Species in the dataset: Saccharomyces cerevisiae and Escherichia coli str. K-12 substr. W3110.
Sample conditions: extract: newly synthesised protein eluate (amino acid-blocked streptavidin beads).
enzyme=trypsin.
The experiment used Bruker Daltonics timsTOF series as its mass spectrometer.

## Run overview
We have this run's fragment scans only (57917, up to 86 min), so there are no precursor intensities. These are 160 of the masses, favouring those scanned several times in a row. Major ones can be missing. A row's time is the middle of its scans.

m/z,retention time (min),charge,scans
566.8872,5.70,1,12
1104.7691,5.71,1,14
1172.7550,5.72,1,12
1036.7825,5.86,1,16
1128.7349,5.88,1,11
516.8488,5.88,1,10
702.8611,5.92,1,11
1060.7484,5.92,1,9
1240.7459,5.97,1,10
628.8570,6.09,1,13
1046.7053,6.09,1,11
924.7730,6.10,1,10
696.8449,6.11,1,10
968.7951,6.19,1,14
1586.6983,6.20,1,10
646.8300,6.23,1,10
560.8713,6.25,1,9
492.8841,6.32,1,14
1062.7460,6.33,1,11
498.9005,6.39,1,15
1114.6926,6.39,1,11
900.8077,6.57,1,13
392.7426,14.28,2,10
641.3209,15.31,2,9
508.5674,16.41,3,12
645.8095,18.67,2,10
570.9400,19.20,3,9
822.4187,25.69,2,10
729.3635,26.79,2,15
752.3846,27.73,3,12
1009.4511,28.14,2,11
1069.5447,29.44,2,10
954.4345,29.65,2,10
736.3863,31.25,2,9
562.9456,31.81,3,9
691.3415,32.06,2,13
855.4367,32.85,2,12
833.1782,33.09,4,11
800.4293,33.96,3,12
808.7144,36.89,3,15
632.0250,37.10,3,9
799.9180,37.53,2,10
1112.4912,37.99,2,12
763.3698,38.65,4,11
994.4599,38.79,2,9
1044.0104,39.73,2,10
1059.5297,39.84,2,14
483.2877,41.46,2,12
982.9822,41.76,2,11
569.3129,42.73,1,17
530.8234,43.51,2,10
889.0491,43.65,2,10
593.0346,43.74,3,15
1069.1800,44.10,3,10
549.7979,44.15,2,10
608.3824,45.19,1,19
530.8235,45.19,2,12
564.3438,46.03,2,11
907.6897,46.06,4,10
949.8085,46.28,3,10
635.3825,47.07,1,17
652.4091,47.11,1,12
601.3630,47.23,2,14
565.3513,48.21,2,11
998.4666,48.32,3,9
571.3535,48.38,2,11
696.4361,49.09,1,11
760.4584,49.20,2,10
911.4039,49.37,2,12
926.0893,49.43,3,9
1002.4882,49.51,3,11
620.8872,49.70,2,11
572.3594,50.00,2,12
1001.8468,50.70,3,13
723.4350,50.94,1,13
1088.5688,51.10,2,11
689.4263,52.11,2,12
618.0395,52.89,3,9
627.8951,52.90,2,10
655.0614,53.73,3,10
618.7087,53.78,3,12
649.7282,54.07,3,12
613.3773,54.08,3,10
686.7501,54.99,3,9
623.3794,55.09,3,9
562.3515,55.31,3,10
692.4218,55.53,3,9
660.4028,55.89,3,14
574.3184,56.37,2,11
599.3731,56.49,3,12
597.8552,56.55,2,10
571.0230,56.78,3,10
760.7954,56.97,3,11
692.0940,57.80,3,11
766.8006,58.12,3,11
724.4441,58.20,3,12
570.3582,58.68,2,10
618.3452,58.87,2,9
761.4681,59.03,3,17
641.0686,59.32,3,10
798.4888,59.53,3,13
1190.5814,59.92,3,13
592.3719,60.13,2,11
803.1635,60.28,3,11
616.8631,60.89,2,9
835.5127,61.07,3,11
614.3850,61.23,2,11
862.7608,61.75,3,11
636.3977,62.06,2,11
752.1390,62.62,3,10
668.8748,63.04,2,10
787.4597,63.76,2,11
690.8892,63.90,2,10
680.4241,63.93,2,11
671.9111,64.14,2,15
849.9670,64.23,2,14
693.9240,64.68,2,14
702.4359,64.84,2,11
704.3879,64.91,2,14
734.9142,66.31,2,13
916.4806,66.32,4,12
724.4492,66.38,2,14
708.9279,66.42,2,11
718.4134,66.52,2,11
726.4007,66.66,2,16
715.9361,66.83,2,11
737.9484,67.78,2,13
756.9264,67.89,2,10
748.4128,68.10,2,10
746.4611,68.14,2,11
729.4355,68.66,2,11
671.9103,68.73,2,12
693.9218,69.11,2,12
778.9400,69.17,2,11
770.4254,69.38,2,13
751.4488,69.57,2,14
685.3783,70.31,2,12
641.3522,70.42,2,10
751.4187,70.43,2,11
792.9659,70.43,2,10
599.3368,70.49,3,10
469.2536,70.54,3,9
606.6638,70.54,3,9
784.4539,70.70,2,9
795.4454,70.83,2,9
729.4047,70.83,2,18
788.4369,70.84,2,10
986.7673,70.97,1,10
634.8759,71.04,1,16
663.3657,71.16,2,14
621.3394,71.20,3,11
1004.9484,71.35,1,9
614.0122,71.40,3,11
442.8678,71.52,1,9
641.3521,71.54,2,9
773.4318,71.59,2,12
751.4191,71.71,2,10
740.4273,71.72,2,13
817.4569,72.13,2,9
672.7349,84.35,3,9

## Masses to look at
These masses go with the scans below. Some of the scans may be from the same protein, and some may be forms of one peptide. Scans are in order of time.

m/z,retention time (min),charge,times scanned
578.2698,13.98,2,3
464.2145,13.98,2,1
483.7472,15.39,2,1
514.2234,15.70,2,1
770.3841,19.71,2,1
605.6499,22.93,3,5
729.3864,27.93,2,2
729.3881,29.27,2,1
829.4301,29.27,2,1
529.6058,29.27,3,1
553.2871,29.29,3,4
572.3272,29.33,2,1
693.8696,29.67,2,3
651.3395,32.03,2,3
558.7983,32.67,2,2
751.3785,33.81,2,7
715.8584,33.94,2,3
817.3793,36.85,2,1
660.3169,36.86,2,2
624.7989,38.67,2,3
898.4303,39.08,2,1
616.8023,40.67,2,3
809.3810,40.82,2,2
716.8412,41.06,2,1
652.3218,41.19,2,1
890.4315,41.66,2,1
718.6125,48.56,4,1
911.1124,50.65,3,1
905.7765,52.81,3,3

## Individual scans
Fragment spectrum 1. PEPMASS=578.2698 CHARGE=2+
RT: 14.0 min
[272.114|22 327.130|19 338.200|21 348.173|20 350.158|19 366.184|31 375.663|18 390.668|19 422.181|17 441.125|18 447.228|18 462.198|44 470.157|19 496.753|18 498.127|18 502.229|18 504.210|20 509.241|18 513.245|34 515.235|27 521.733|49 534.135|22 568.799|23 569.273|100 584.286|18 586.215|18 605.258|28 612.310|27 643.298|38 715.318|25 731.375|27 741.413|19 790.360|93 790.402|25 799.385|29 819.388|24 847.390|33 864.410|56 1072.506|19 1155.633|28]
Assignment: LDHFAAHGC(cam)K, probability 90%
Source protein: Uronate isomerase (uxaC, P0A8G3)
Interpreted peaks:
b3-H2O: 348.173
b3: 366.184
b4: 513.245
y9^2: 521.733
precursor-H2O^2: 569.273
b5: 584.286
y6: 643.298
y7: 790.360

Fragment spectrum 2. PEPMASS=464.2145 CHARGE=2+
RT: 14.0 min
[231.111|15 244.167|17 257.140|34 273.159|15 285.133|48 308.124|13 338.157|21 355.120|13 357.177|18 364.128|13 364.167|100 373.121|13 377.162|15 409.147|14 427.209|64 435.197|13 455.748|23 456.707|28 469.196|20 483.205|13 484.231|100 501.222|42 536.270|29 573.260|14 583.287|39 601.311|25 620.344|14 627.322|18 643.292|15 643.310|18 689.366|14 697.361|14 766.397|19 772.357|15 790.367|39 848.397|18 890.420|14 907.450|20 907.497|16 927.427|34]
Against scan 1, the neutral mass is about 228.11 Da lighter. Shared peaks include that scan's y6 and y7. Moved by the same mass: that scan's b4 to 285.133 (b2 here).
Assignment: HFAAHGC(cam)K, probability 95%
Source protein: Uronate isomerase (uxaC, P0A8G3)
Interpreted peaks:
a2: 257.140
b2: 285.133
b3-H2O: 338.157
int HGC(cam): 355.120
y3: 364.167
b4: 427.209
y4: 501.222
y6: 643.292
y7: 790.367
precursor: 927.427

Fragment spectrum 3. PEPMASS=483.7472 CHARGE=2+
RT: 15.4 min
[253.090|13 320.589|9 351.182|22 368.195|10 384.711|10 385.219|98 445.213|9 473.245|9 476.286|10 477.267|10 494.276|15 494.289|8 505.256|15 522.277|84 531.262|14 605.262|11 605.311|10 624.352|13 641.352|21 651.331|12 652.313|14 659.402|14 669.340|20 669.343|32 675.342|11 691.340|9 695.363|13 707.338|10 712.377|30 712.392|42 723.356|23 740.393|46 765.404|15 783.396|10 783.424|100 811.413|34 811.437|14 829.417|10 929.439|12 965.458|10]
Assignment: RLDHFAAH, probability 95%
Source protein: Uronate isomerase (uxaC, P0A8G3)
Interpreted peaks:
int DH: 253.090
b3-NH3: 368.195
b3: 385.219
y4: 445.213
b4-NH3: 505.256
b4: 522.277
a5: 641.352
b5-H2O: 651.331
b5-NH3: 652.313
b5: 669.343
b6-NH3: 723.356
b6: 740.393
a7: 783.424
b7: 811.413

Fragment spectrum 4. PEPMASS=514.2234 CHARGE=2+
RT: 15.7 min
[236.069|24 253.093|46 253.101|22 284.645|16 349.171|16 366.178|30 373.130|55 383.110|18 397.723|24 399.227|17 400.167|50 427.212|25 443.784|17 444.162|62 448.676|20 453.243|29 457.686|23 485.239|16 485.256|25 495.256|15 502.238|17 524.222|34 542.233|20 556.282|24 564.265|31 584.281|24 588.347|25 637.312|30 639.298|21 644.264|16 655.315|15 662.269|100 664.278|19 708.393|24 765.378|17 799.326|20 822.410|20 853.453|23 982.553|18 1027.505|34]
Against scan 1, this peptide measures about 128.09 Da lighter. Shared peaks include that scan's b3 and b5. Shifted by that mass, divided by the ion's charge: that scan's y7 to 662.269 (y6 here), y9^2 to 457.686 (y8^2 here).
Assignment: LDHFAAHGC(cam), probability 99%
Source protein: Uronate isomerase (uxaC, P0A8G3)
Interpreted peaks:
y2: 236.069
int DH: 253.093
b3: 366.178
y3: 373.130
y7^2: 400.167
y4: 444.162
y8-H2O^2: 448.676
y8^2: 457.686
a5: 556.282
b5: 584.281
b6-H2O: 637.312
b6: 655.315
y6: 662.269
y7: 799.326

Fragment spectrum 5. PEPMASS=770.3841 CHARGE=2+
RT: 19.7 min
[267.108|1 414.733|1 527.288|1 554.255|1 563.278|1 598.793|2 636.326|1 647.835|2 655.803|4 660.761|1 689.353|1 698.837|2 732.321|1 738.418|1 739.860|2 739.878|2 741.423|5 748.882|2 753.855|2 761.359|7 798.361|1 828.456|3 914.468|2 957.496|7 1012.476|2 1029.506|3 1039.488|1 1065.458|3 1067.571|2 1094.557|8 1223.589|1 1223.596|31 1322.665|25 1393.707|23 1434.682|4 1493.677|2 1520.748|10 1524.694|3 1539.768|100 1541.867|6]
Assignment: RLAGETLSEHEVAQ, probability 99%
Source protein: Uronate isomerase (uxaC, P0A8G3)
Interpreted peaks:
b8^2: 414.733
b5: 527.288
b7: 741.423
b8: 828.456
b9: 957.496
b10: 1094.557
b11: 1223.596
b12: 1322.665
b13: 1393.707
precursor: 1539.768

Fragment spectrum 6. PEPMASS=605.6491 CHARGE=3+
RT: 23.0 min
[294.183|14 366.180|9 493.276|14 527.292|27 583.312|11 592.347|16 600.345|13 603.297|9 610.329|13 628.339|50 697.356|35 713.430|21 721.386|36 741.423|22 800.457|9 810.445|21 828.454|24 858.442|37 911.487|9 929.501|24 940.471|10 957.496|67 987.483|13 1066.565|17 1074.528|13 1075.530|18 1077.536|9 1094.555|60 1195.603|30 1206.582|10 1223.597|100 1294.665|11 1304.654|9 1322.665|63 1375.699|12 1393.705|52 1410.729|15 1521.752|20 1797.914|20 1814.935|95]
Compared with scan 5, this peptide measures about 275.17 Da heavier. Recurring here: that scan's b5, b7, b8, b9, b10, b11, b12 and b13.
Assignment: RLAGETLSEHEVAQFK, probability 99%
Source protein: Uronate isomerase (uxaC, P0A8G3)
Interpreted peaks:
y2: 294.183
y4: 493.276
b5: 527.292
y5: 592.347
a6: 600.345
b11-H2O^2: 603.297
b6-H2O: 610.329
b6: 628.339
b13^2: 697.356
a7: 713.430
y6: 721.386
b7: 741.423
a8: 800.457
b8-H2O: 810.445
b8: 828.454
y7: 858.442
a9: 929.501
b9-NH3: 940.471
b9: 957.496
y8: 987.483
a10: 1066.565
b10-NH3: 1077.536
b10: 1094.555
a11: 1195.603
b11: 1223.597
a12: 1294.665
b12-H2O: 1304.654
b12: 1322.665
b13-H2O: 1375.699
b13: 1393.705
b14: 1521.752
precursor: 1814.935

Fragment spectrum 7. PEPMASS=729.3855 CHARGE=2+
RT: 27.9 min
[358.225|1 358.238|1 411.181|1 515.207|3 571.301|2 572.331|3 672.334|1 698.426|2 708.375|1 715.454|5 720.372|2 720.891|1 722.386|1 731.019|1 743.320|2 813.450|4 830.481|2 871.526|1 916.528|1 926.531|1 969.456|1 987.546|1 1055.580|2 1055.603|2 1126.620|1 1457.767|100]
Assignment: ANEAELDSILARR, probability 90%
Source protein: Uronate isomerase (uxaC, P0A8G3)
Interpreted peaks:
y6^2: 358.238
b5: 515.207
y10^2: 572.331
y6-NH3: 698.426
y6: 715.454
precursor-H2O^2: 720.372
b7: 743.320
y7-NH3: 813.450
y7: 830.481
y8-NH3: 926.531
y9-NH3: 1055.580
y10-NH3: 1126.620
precursor: 1457.767

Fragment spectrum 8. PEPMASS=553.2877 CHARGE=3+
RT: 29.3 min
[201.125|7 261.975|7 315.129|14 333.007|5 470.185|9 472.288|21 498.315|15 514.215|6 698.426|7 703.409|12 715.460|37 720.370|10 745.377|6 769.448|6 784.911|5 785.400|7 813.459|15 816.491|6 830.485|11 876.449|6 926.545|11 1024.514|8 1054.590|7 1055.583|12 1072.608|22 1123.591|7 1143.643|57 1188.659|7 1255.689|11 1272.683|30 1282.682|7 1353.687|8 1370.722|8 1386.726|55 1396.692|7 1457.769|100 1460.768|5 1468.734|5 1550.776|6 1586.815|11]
Assignment: AEANEAELDSILARR, probability 99%
Source protein: Uronate isomerase (uxaC, P0A8G3)
Interpreted peaks:
int EAN: 315.129
y8^2: 472.288
y4-NH3: 498.315
y6-NH3: 698.426
y6: 715.460
y13-H2O^2: 720.370
y14-H2O^2: 784.911
y14-NH3^2: 785.400
y7-NH3: 813.459
y7: 830.485
y8-NH3: 926.545
y9-H2O: 1054.590
y9-NH3: 1055.583
y9: 1072.608
y10: 1143.643
y11: 1272.683
y12: 1386.726
y13: 1457.769
y14: 1586.815

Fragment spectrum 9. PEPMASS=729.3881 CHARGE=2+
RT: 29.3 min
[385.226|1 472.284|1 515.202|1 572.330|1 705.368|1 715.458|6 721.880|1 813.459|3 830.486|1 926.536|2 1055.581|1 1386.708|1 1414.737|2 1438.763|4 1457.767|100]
The same precursor as scan 7. Recurring here: scan 7's b5, y6, y7 and y10^2.
Assignment: ANEAELDSILARR, probability 90%
Source protein: Uronate isomerase (uxaC, P0A8G3)
Interpreted peaks:
y3-NH3: 385.226
y8^2: 472.284
b5: 515.202
y10^2: 572.330
y6: 715.458
y7-NH3: 813.459
y7: 830.486
y8-NH3: 926.536
y9-NH3: 1055.581
y12: 1386.708
precursor: 1457.767

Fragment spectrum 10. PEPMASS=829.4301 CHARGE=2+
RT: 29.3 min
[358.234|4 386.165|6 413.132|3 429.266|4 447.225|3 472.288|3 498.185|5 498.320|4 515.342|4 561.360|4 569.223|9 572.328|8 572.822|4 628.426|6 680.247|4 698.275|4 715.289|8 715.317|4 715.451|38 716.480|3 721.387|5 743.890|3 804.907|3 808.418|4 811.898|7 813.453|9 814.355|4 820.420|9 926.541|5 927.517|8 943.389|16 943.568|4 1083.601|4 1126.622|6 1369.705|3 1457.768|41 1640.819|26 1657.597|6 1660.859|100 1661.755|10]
The same neutral mass as scan 8, in a different charge state and at about the same time. The peaks in common include that scan's y6, y8^2 and y13.
Assignment: AEANEAELDSILARR, probability 99%
Source protein: Uronate isomerase (uxaC, P0A8G3)
Interpreted peaks:
b4: 386.165
y8^2: 472.288
b5-NH3: 498.185
y4-NH3: 498.320
y4: 515.342
b6-NH3: 569.223
y10^2: 572.328
y5: 628.426
b7: 715.289
y6: 715.451
y7-NH3: 813.453
precursor-H2O^2: 820.420
y8-NH3: 926.541
y8: 943.568
y10-NH3: 1126.622
y12-NH3: 1369.705
y13: 1457.768

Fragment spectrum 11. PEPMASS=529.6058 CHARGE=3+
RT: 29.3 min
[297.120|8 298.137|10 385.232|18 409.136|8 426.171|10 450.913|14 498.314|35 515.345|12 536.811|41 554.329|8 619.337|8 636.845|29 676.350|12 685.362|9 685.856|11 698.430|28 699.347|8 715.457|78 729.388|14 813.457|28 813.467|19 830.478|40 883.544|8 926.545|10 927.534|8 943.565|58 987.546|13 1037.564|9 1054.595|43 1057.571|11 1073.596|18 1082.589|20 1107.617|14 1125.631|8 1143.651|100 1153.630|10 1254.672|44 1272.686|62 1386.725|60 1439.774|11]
Compared with scan 8, the neutral mass is about 71.05 Da lighter. Shared peaks include scan 8's y6, y7, y10, y11 and y12.
Assignment: EANEAELDSILARR, probability 99%
Source protein: Uronate isomerase (uxaC, P0A8G3)
Interpreted peaks:
b3-H2O: 297.120
y3-NH3: 385.232
y4-NH3: 498.314
y4: 515.345
y9^2: 536.811
y11^2: 636.845
y12-NH3^2: 685.362
y6-NH3: 698.430
y6: 715.457
y13^2: 729.388
y7-NH3: 813.457
y7: 830.478
y8-NH3: 926.545
y8: 943.565
y9-H2O: 1054.595
y10-H2O: 1125.631
y10: 1143.651
y11-H2O: 1254.672
y11: 1272.686
y12: 1386.725
y13-H2O: 1439.774

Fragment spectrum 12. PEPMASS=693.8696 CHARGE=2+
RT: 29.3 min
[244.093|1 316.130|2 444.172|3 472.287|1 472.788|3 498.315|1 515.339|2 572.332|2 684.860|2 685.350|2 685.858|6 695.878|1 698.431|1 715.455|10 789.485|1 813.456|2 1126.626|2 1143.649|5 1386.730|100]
Against scan 7, this peptide measures about 71.03 Da lighter. Shared peaks include scan 7's y6 and y10^2. Shifted by that mass: scan 7's b5 to 444.172 (b4 here).
Assignment: NEAELDSILARR, probability 90%
Source protein: Uronate isomerase (uxaC, P0A8G3)
Interpreted peaks:
b2: 244.093
b4: 444.172
y8^2: 472.287
y4-NH3: 498.315
y4: 515.339
y10^2: 572.332
precursor-H2O^2: 684.860
precursor-NH3^2: 685.350
y6-NH3: 698.431
y6: 715.455
y7-NH3: 813.456
y10-NH3: 1126.626
y10: 1143.649
precursor: 1386.730

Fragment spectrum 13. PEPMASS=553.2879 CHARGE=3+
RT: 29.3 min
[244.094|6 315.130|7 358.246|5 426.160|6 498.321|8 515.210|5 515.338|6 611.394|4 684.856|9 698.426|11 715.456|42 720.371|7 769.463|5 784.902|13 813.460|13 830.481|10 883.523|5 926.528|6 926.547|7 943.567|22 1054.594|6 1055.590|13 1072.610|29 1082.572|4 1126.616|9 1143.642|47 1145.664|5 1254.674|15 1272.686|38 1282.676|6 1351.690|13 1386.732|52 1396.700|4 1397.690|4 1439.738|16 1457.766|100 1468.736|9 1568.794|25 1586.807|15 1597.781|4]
The same precursor as scan 8 and at about the same time. Recurring here: scan 8's y6, y7, y9, y10, y11, y12, y13 and y14.
Assignment: AEANEAELDSILARR, probability 99%
Source protein: Uronate isomerase (uxaC, P0A8G3)
Interpreted peaks:
int NE: 244.094
int EAN: 315.130
b5: 515.210
y4: 515.338
y5-NH3: 611.394
y12-H2O^2: 684.856
y6-NH3: 698.426
y6: 715.456
y13-H2O^2: 720.371
y14-H2O^2: 784.902
y7-NH3: 813.460
y7: 830.481
y8-NH3: 926.547
y8: 943.567
y9-H2O: 1054.594
y9-NH3: 1055.590
y9: 1072.610
y10-NH3: 1126.616
y10: 1143.642
y11-H2O: 1254.674
y11: 1272.686
y12: 1386.732
y13-H2O: 1439.738
y13: 1457.766
y14-H2O: 1568.794
y14: 1586.807

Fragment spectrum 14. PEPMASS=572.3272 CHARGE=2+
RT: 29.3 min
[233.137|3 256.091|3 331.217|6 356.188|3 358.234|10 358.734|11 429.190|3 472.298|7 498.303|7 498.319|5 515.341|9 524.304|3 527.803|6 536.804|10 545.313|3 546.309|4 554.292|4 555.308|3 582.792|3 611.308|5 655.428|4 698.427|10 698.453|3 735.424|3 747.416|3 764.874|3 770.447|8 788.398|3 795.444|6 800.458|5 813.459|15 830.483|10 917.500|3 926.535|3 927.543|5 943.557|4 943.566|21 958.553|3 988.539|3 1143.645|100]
Relative to scan 11, the neutral mass is about 443.16 Da lighter. Recurring here: that scan's y4, y7, y8 and y9^2.
Assignment: AELDSILARR, probability 99%
Source protein: Uronate isomerase (uxaC, P0A8G3)
Interpreted peaks:
y2: 331.217
y6^2: 358.234
b4: 429.190
y4-NH3: 498.319
y4: 515.341
y9-H2O^2: 527.803
y9^2: 536.804
b6-H2O: 611.308
y6-NH3: 698.427
y7-NH3: 813.459
y7: 830.483
y8-NH3: 926.535
y8: 943.566
precursor: 1143.645

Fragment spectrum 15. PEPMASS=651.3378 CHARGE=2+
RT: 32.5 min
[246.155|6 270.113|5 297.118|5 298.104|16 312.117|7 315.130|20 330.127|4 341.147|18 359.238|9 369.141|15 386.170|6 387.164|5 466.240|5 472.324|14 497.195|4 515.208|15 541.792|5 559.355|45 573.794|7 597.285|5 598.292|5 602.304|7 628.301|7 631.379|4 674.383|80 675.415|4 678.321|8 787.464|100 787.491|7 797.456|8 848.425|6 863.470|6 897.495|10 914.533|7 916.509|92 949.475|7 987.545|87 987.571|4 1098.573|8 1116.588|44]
Against scan 7, this peptide measures about 156.10 Da lighter. Shared peaks include scan 7's b5. Moved by the same mass: that scan's y6 to 559.355 (y5 here), y7 to 674.383 (y6 here).
Assignment: ANEAELDSILAR, probability 99%
Source protein: Uronate isomerase (uxaC, P0A8G3)
Interpreted peaks:
y2: 246.155
b3-H2O: 297.118
b3-NH3: 298.104
int EAE-H2O: 312.117
b3: 315.130
int EAE: 330.127
y3: 359.238
b4-NH3: 369.141
b4: 386.170
y4: 472.324
b5-H2O: 497.195
b5: 515.208
y5: 559.355
y6: 674.383
y7: 787.464
y8: 916.509
y9: 987.545
y10-H2O: 1098.573
y10: 1116.588

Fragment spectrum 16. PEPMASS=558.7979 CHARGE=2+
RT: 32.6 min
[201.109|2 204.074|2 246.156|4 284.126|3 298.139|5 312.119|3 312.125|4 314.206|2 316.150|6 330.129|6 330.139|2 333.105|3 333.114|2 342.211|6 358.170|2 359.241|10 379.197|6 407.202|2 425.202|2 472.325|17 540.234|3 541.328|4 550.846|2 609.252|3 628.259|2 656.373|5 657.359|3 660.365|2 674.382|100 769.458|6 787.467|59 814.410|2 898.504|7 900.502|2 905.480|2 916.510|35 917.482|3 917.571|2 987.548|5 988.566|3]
Compared with scan 15, the neutral mass is about 185.08 Da lighter. Shared peaks include that scan's y2, y3, y4, y6, y7, y8 and y9. Moved by the same mass: scan 15's b5 to 330.129 (b3 here).
Assignment: EAELDSILAR, probability 99%
Source protein: Uronate isomerase (uxaC, P0A8G3)
Interpreted peaks:
y2: 246.156
int LDS-H2O: 298.139
b3-H2O: 312.119
int SIL: 314.206
int LDS: 316.150
b3: 330.129
y3-NH3: 342.211
y3: 359.241
b4-H2O: 425.202
y4: 472.325
b5-H2O: 540.234
y6-H2O: 656.373
y6-NH3: 657.359
y6: 674.382
y7-H2O: 769.458
y7: 787.467
y8-H2O: 898.504
y8: 916.510
y9: 987.548

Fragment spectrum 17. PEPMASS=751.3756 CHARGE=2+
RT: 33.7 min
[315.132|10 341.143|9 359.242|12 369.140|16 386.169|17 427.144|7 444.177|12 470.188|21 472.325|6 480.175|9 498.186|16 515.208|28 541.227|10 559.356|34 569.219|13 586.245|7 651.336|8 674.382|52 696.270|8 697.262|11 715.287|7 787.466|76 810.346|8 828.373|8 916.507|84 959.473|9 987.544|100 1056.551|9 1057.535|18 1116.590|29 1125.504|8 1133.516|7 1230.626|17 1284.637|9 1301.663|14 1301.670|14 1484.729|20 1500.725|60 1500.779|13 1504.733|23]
Compared with scan 8, the neutral mass is about 156.10 Da lighter. Moved by the same mass: scan 8's y6 to 559.356 (y5 here), y7 to 674.382 (y6 here), y9 to 916.507 (y8 here), y10 to 987.544 (y9 here), y11 to 1116.590 (y10 here).
Assignment: AEANEAELDSILAR, probability 99%
Source protein: Uronate isomerase (uxaC, P0A8G3)
Interpreted peaks:
int EAN: 315.132
y3: 359.242
b4-NH3: 369.140
b4: 386.169
y4: 472.325
b5-NH3: 498.186
b5: 515.208
y5: 559.356
b6-NH3: 569.219
b6: 586.245
y12^2: 651.336
y6: 674.382
b7: 715.287
y7: 787.466
b8: 828.373
y8: 916.507
y9: 987.544
y10: 1116.590
b11-H2O: 1125.504
y11: 1230.626
y12-NH3: 1284.637
y12: 1301.670

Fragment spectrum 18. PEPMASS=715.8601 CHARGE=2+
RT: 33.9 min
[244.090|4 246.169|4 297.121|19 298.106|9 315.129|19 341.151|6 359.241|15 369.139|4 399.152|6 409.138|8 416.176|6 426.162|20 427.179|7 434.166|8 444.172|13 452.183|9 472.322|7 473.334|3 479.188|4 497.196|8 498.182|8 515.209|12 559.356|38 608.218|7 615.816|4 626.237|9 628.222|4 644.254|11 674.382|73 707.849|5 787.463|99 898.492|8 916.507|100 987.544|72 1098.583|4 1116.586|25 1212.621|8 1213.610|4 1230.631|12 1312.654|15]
Relative to scan 17, the neutral mass is about 71.03 Da lighter. Recurring here: that scan's y4, y5, y6, y7, y8, y9, y10 and y11. Moved by the same mass, divided by the ion's charge: scan 17's b4 to 315.129 (b3 here), b5 to 444.172 (b4 here), b6 to 515.209 (b5 here), b7 to 644.254 (b6 here), y12^2 to 615.816 (y11^2 here).
Assignment: EANEAELDSILAR, probability 99%
Source protein: Uronate isomerase (uxaC, P0A8G3)
Interpreted peaks:
b3-H2O: 297.121
b3-NH3: 298.106
b3: 315.129
y3: 359.241
a4: 416.176
b4-H2O: 426.162
b4: 444.172
y4: 472.322
b5-H2O: 497.196
b5-NH3: 498.182
b5: 515.209
y5: 559.356
y11^2: 615.816
b6-H2O: 626.237
b6: 644.254
y6: 674.382
y7: 787.463
y8-H2O: 898.492
y8: 916.507
y9: 987.544
y10-H2O: 1098.583
y10: 1116.586
y11-H2O: 1212.621
y11-NH3: 1213.610
y11: 1230.631

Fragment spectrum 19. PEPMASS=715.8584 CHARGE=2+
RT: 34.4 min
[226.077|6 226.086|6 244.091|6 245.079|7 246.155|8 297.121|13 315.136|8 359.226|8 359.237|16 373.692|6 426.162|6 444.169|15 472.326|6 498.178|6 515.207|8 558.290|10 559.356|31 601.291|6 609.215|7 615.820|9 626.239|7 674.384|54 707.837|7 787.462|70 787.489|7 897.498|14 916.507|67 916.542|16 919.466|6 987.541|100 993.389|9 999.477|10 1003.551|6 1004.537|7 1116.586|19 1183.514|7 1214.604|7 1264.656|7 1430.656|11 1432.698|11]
Same precursor as scan 18 and at about the same time. The peaks in common include scan 18's y4, y5, y6, y7, y8, y9, y10 and y11^2.
Assignment: EANEAELDSILAR, probability 99%
Source protein: Uronate isomerase (uxaC, P0A8G3)
Interpreted peaks:
int NE: 244.091
y2: 246.155
b3-H2O: 297.121
b3: 315.136
y3: 359.237
b4-H2O: 426.162
b4: 444.169
y4: 472.326
b5-NH3: 498.178
b5: 515.207
y5: 559.356
y11^2: 615.820
b6-H2O: 626.239
y6: 674.384
y7: 787.462
y8: 916.507
y9: 987.541
y10: 1116.586

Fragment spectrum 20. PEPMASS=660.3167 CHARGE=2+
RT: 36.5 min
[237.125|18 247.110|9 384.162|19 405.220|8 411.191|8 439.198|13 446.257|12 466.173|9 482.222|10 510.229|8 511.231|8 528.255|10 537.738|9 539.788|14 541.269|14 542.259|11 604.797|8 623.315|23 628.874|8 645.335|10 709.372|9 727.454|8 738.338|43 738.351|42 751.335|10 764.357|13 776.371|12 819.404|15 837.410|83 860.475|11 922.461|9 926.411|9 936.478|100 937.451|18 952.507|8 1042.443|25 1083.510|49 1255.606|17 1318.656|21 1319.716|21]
Assignment: VSDHALDVVM(ox)FA, probability 99%
Source protein: Uronate isomerase (uxaC, P0A8G3)
Interpreted peaks:
y2: 237.125
int VM(ox): 247.110
y3: 384.162
b4: 439.198
b5: 510.229
b10^2: 542.259
b6: 623.315
b7: 738.338
b8-H2O: 819.404
b8: 837.410
b9: 936.478
b10: 1083.510

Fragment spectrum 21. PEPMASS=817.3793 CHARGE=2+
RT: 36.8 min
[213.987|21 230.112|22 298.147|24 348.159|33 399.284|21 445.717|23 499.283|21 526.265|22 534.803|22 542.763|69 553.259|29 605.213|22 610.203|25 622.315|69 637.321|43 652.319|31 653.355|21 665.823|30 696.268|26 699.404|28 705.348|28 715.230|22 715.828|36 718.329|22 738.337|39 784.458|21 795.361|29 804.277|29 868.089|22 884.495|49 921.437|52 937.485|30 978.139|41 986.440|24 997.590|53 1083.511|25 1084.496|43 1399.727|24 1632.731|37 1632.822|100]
Assignment: VSDHALDVVM(ox)FAEAN, probability 35%
Source protein: Uronate isomerase (uxaC, P0A8G3), if the peptide is right
Interpreted peaks:
b13^2: 715.828
b7: 738.337
b10: 1083.511

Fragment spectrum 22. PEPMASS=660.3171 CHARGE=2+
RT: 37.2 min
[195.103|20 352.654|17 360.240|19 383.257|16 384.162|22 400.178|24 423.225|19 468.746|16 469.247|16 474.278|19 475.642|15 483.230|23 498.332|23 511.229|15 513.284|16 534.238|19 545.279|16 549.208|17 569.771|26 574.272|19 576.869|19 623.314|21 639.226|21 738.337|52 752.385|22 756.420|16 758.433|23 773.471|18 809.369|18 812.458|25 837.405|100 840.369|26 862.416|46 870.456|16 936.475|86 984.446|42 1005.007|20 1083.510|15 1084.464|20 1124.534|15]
Same precursor as scan 20. Recurring here: scan 20's b6, b7, b8, b9, b10 and y3.
Assignment: VSDHALDVVM(ox)FA, probability 75%
Source protein: Uronate isomerase (uxaC, P0A8G3), if the peptide is right
Interpreted peaks:
y3: 384.162
b9^2: 468.746
b9^2+i: 469.247
y4: 483.230
b6: 623.314
b7: 738.337
b8: 837.405
b9: 936.475
b10: 1083.510

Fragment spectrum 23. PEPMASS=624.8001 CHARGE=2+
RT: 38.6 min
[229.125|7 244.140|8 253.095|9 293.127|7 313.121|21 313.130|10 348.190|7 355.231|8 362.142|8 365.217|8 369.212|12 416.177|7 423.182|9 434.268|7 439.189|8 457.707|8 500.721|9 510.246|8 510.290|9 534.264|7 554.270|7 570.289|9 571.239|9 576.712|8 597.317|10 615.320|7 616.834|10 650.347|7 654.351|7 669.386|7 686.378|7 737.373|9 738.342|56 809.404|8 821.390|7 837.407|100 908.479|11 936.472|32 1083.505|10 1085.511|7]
Relative to scan 20, this peptide measures about 71.03 Da lighter. Shared peaks include that scan's b4, b7, b8, b9 and b10. Shifted by that mass: scan 20's y3 to 313.121 (y2 here).
Assignment: VSDHALDVVM(ox)F, probability 99%
Source protein: Uronate isomerase (uxaC, P0A8G3)
Interpreted peaks:
y2: 313.121
y3-CH4SO: 348.190
b4: 439.189
b7: 738.342
b8: 837.407
a9: 908.479
b9: 936.472
b10: 1083.505

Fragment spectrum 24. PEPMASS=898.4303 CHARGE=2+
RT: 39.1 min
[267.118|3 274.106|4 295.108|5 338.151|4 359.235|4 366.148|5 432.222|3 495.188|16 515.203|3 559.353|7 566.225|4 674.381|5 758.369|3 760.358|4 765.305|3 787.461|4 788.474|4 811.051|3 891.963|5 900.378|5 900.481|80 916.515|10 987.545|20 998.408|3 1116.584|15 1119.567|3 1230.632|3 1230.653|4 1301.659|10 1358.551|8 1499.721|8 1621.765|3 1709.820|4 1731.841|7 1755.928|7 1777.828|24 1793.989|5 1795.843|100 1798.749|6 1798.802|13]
Compared with scan 17, the neutral mass is about 294.11 Da heavier. Shared peaks include that scan's y5, y6, y7, y8, y9, y10, y11 and y12.
Assignment: M(ox)FAEANEAELDSILAR, probability 99%
Source protein: Uronate isomerase (uxaC, P0A8G3)
Interpreted peaks:
a2: 267.118
b2: 295.108
a3: 338.151
y3: 359.235
b3: 366.148
b4: 495.188
y5: 559.353
b5: 566.225
y6: 674.381
y7: 787.461
y8: 916.515
y9: 987.545
y10: 1116.584
y11: 1230.632
y12: 1301.659
b15: 1621.765
precursor: 1795.843

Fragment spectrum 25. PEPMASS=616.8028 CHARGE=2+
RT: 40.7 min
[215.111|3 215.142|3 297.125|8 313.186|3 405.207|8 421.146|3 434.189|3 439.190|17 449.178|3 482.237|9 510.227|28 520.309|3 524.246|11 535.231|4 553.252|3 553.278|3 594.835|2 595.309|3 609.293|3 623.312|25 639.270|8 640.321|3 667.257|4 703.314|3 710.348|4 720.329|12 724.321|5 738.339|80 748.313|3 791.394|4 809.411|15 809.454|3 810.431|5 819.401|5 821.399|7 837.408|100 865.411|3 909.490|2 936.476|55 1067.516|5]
Against scan 23, the neutral mass is about 15.99 Da lighter. Recurring here: scan 23's b4, b7, b8 and b9. Moved by the same mass: that scan's b10 to 1067.516, y2 to 297.125.
Assignment: VSDHALDVVMF, probability 99%
Source protein: Uronate isomerase (uxaC, P0A8G3)
Interpreted peaks:
y2: 297.125
b4: 439.190
a5: 482.237
b5: 510.227
b6: 623.312
a7: 710.348
b7-H2O: 720.329
b7: 738.339
a8: 809.411
b8-H2O: 819.401
b8: 837.408
b9: 936.476
b10: 1067.516

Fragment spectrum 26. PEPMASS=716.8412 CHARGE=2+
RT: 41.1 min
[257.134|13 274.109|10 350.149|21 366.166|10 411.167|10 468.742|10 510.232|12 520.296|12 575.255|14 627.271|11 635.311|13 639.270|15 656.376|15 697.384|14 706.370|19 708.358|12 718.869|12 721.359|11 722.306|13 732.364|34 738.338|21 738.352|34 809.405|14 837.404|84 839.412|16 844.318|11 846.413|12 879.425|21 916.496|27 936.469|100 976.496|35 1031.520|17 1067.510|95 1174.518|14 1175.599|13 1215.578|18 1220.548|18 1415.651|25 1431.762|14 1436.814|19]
Against scan 25, this peptide measures about 200.08 Da heavier. Recurring here: scan 25's b5, b7, b8, b9 and b10.
Assignment: VSDHALDVVMFAE, probability 85%
Source protein: Uronate isomerase (uxaC, P0A8G3)
Interpreted peaks:
int MFA: 350.149
y3: 366.166
b9^2: 468.742
b5: 510.232
b7: 738.338
b8: 837.404
b9: 936.469
y9-H2O: 976.496
b10: 1067.510

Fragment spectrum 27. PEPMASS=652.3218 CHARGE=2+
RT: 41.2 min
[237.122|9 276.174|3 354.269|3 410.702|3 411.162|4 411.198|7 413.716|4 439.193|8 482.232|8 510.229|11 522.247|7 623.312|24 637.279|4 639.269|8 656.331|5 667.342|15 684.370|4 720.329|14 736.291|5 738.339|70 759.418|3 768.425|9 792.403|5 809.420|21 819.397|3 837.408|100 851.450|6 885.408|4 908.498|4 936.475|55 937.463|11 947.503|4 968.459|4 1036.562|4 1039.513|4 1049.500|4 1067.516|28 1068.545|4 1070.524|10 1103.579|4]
Against scan 20, this peptide measures about 15.99 Da lighter. Shared peaks include scan 20's b4, b5, b6, b7, b8, b9 and y2. Moved by the same mass: that scan's b10 to 1067.516.
Assignment: VSDHALDVVMFA, probability 99%
Source protein: Uronate isomerase (uxaC, P0A8G3)
Interpreted peaks:
y2: 237.122
int SDHA: 411.162
a4: 411.198
b4: 439.193
a5: 482.232
b5: 510.229
b6: 623.312
b7-H2O: 720.329
b7: 738.339
b8-H2O: 819.397
b8: 837.408
b9: 936.475
a10: 1039.513
b10-H2O: 1049.500
b10: 1067.516

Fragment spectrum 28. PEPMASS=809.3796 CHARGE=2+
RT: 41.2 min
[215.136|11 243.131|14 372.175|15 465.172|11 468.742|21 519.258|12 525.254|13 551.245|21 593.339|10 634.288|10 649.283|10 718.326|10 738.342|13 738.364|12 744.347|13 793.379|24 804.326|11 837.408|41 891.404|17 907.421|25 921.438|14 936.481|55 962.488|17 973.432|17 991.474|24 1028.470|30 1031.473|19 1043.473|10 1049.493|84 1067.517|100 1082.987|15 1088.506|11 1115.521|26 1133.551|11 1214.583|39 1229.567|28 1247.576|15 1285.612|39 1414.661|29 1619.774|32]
Relative to scan 26, the neutral mass is about 185.08 Da heavier. Shared peaks include scan 26's b7, b8, b9, b9^2 and b10. Moved by the same mass: that scan's y3 to 551.245 (y5 here).
Assignment: VSDHALDVVMFAEAN, probability 99%
Source protein: Uronate isomerase (uxaC, P0A8G3)
Interpreted peaks:
b9^2: 468.742
b10-H2O^2: 525.254
y5: 551.245
b7: 738.342
b8: 837.408
b9: 936.481
b10: 1067.517
b11: 1214.583
b12: 1285.612
b13: 1414.661

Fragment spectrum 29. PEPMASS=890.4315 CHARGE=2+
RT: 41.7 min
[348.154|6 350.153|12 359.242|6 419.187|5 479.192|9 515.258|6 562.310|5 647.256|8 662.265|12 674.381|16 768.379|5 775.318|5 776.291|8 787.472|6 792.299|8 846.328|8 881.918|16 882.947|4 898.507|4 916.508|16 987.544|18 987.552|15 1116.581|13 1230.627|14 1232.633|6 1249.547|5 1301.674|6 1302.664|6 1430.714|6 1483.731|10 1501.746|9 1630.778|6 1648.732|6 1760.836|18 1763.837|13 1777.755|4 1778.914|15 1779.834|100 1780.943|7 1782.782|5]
Relative to scan 24, this peptide measures about 16.00 Da lighter. Shared peaks include that scan's y3, y6, y7, y8, y9, y10, y11 and y12. Moved by the same mass: that scan's b3 to 350.153, b4 to 479.192.
Assignment: MFAEANEAELDSILAR, probability 99%
Source protein: Uronate isomerase (uxaC, P0A8G3)
Interpreted peaks:
int FAE: 348.154
b3: 350.153
y3: 359.242
b4: 479.192
b6-NH3: 647.256
y6: 674.381
b7-H2O: 775.318
b7-NH3: 776.291
y7: 787.472
b8-H2O: 846.328
precursor-NH3^2: 881.918
y8-H2O: 898.507
y8: 916.508
y9: 987.544
y10: 1116.581
y11: 1230.627
y12: 1301.674
y13: 1430.714
y14-H2O: 1483.731
y14: 1501.746
y15-H2O: 1630.778

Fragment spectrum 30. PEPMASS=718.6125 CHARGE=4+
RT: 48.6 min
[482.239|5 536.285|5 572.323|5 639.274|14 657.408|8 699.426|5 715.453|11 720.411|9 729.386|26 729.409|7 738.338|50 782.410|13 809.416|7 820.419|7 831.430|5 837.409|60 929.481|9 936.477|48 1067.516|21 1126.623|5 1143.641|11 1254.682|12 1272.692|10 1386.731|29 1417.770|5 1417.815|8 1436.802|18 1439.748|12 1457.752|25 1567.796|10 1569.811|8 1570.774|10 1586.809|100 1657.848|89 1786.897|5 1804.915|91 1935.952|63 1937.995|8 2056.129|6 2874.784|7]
Relative to scan 13, this peptide measures about 1213.58 Da heavier. Recurring here: that scan's y6, y10, y11, y12 and y14.
Assignment: VSDHALDVVMFAEANEAELDSILARR, probability 90%
Source protein: Uronate isomerase (uxaC, P0A8G3)
Interpreted peaks:
y10^2: 572.323
y6: 715.453
y13^2: 729.386
b7: 738.338
a8: 809.416
y15-H2O^2: 820.419
b8: 837.409
b9: 936.477
b10: 1067.516
y10-NH3: 1126.623
y10: 1143.641
y11-H2O: 1254.682
y11: 1272.692
y12: 1386.731
y13-H2O: 1439.748
y14: 1586.809
y15: 1657.848
y16-H2O: 1786.897
y16: 1804.915
y17: 1935.952

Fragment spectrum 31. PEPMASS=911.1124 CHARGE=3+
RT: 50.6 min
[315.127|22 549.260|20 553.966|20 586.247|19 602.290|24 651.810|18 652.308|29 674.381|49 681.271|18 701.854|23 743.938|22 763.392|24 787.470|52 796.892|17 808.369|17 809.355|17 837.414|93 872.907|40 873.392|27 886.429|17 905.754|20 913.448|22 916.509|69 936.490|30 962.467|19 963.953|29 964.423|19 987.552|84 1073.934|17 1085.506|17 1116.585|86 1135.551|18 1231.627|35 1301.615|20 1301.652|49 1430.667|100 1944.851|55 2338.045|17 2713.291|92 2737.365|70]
Relative to scan 24, this peptide measures about 935.47 Da heavier. The peaks in common include scan 24's y6, y7, y8, y9, y10 and y12. Shifted by that mass: that scan's b3 to 1301.615 (b12 here), b4 to 1430.667 (b13 here).
Assignment: VSDHALDVVM(ox)FAEANEAELDSILAR, probability 90%
Source protein: Uronate isomerase (uxaC, P0A8G3)
Interpreted peaks:
y6: 674.381
y7: 787.470
b15^2: 808.369
b8: 837.414
b16^2: 872.907
y8: 916.509
b9: 936.490
b18-NH3^2: 964.423
y9: 987.552
y10: 1116.585
b12: 1301.615
y12: 1301.652
b13: 1430.667
b18: 1944.851

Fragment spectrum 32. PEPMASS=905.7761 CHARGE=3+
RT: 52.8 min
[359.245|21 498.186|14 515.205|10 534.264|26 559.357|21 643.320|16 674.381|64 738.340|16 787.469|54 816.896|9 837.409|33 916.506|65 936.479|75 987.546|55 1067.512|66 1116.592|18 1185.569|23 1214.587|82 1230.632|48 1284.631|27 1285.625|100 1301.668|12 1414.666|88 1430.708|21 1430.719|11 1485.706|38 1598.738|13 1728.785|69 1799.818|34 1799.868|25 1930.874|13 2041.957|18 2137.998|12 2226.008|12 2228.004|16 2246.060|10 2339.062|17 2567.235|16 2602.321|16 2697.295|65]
Against scan 31, this peptide measures about 16.01 Da lighter. The peaks in common include scan 31's b8, b9, y6, y7, y8, y9, y10 and y12. Moved by the same mass: that scan's b12 to 1285.625, b13 to 1414.666.
Assignment: VSDHALDVVMFAEANEAELDSILAR, probability 99%
Source protein: Uronate isomerase (uxaC, P0A8G3)
Interpreted peaks:
y3: 359.245
b10^2: 534.264
y5: 559.357
b12^2: 643.320
y6: 674.381
b7: 738.340
y7: 787.469
b8: 837.409
y8: 916.506
b9: 936.479
y9: 987.546
b10: 1067.512
y10: 1116.592
b11: 1214.587
y11: 1230.632
y12-NH3: 1284.631
b12: 1285.625
y12: 1301.668
b13: 1414.666
y13: 1430.708
b14: 1485.706
b16: 1728.785
b17: 1799.818
b19: 2041.957
b21-H2O: 2226.008
b22-H2O: 2339.062

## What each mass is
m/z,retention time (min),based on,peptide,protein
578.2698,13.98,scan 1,LDHFAAHGC(cam)K,uxaC
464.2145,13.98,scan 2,HFAAHGC(cam)K,uxaC
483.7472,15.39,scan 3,RLDHFAAH,uxaC
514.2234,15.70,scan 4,LDHFAAHGC(cam),uxaC
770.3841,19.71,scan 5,RLAGETLSEHEVAQ,uxaC
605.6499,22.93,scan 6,RLAGETLSEHEVAQFK,uxaC
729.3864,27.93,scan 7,ANEAELDSILARR,uxaC
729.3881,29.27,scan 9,ANEAELDSILARR,uxaC
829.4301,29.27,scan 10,AEANEAELDSILARR,uxaC
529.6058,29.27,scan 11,EANEAELDSILARR,uxaC
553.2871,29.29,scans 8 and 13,AEANEAELDSILARR,uxaC
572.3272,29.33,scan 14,AELDSILARR,uxaC
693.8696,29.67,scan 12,NEAELDSILARR,uxaC
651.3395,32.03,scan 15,ANEAELDSILAR,uxaC
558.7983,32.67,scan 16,EAELDSILAR,uxaC
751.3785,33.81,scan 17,AEANEAELDSILAR,uxaC
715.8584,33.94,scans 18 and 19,EANEAELDSILAR,uxaC
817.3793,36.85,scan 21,VSDHALDVVM(ox)FAEAN (only a guess),"uxaC, if the peptide is right"
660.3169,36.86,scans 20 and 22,VSDHALDVVM(ox)FA,uxaC
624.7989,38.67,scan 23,VSDHALDVVM(ox)F,uxaC
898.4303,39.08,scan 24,M(ox)FAEANEAELDSILAR,uxaC
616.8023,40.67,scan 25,VSDHALDVVMF,uxaC
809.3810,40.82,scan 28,VSDHALDVVMFAEAN,uxaC
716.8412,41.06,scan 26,VSDHALDVVMFAE,uxaC
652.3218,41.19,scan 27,VSDHALDVVMFA,uxaC
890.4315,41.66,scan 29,MFAEANEAELDSILAR,uxaC
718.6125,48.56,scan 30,VSDHALDVVMFAEANEAELDSILARR,uxaC
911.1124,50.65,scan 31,VSDHALDVVM(ox)FAEANEAELDSILAR,uxaC
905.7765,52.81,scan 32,VSDHALDVVMFAEANEAELDSILAR,uxaC

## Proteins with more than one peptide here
- Scans 1, 2, 3, 4, 5, 6, 7, 8, 9, 10, 11, 12, 13, 14, 15, 16, 17, 18, 19, 20, 23, 24, 25, 26, 27, 28, 29, 30, 31 and 32: 22 peptides of Uronate isomerase (uxaC, P0A8G3). These scans cover residues 225-276 of its 470 residues. Scans 21 and 22 may belong here too.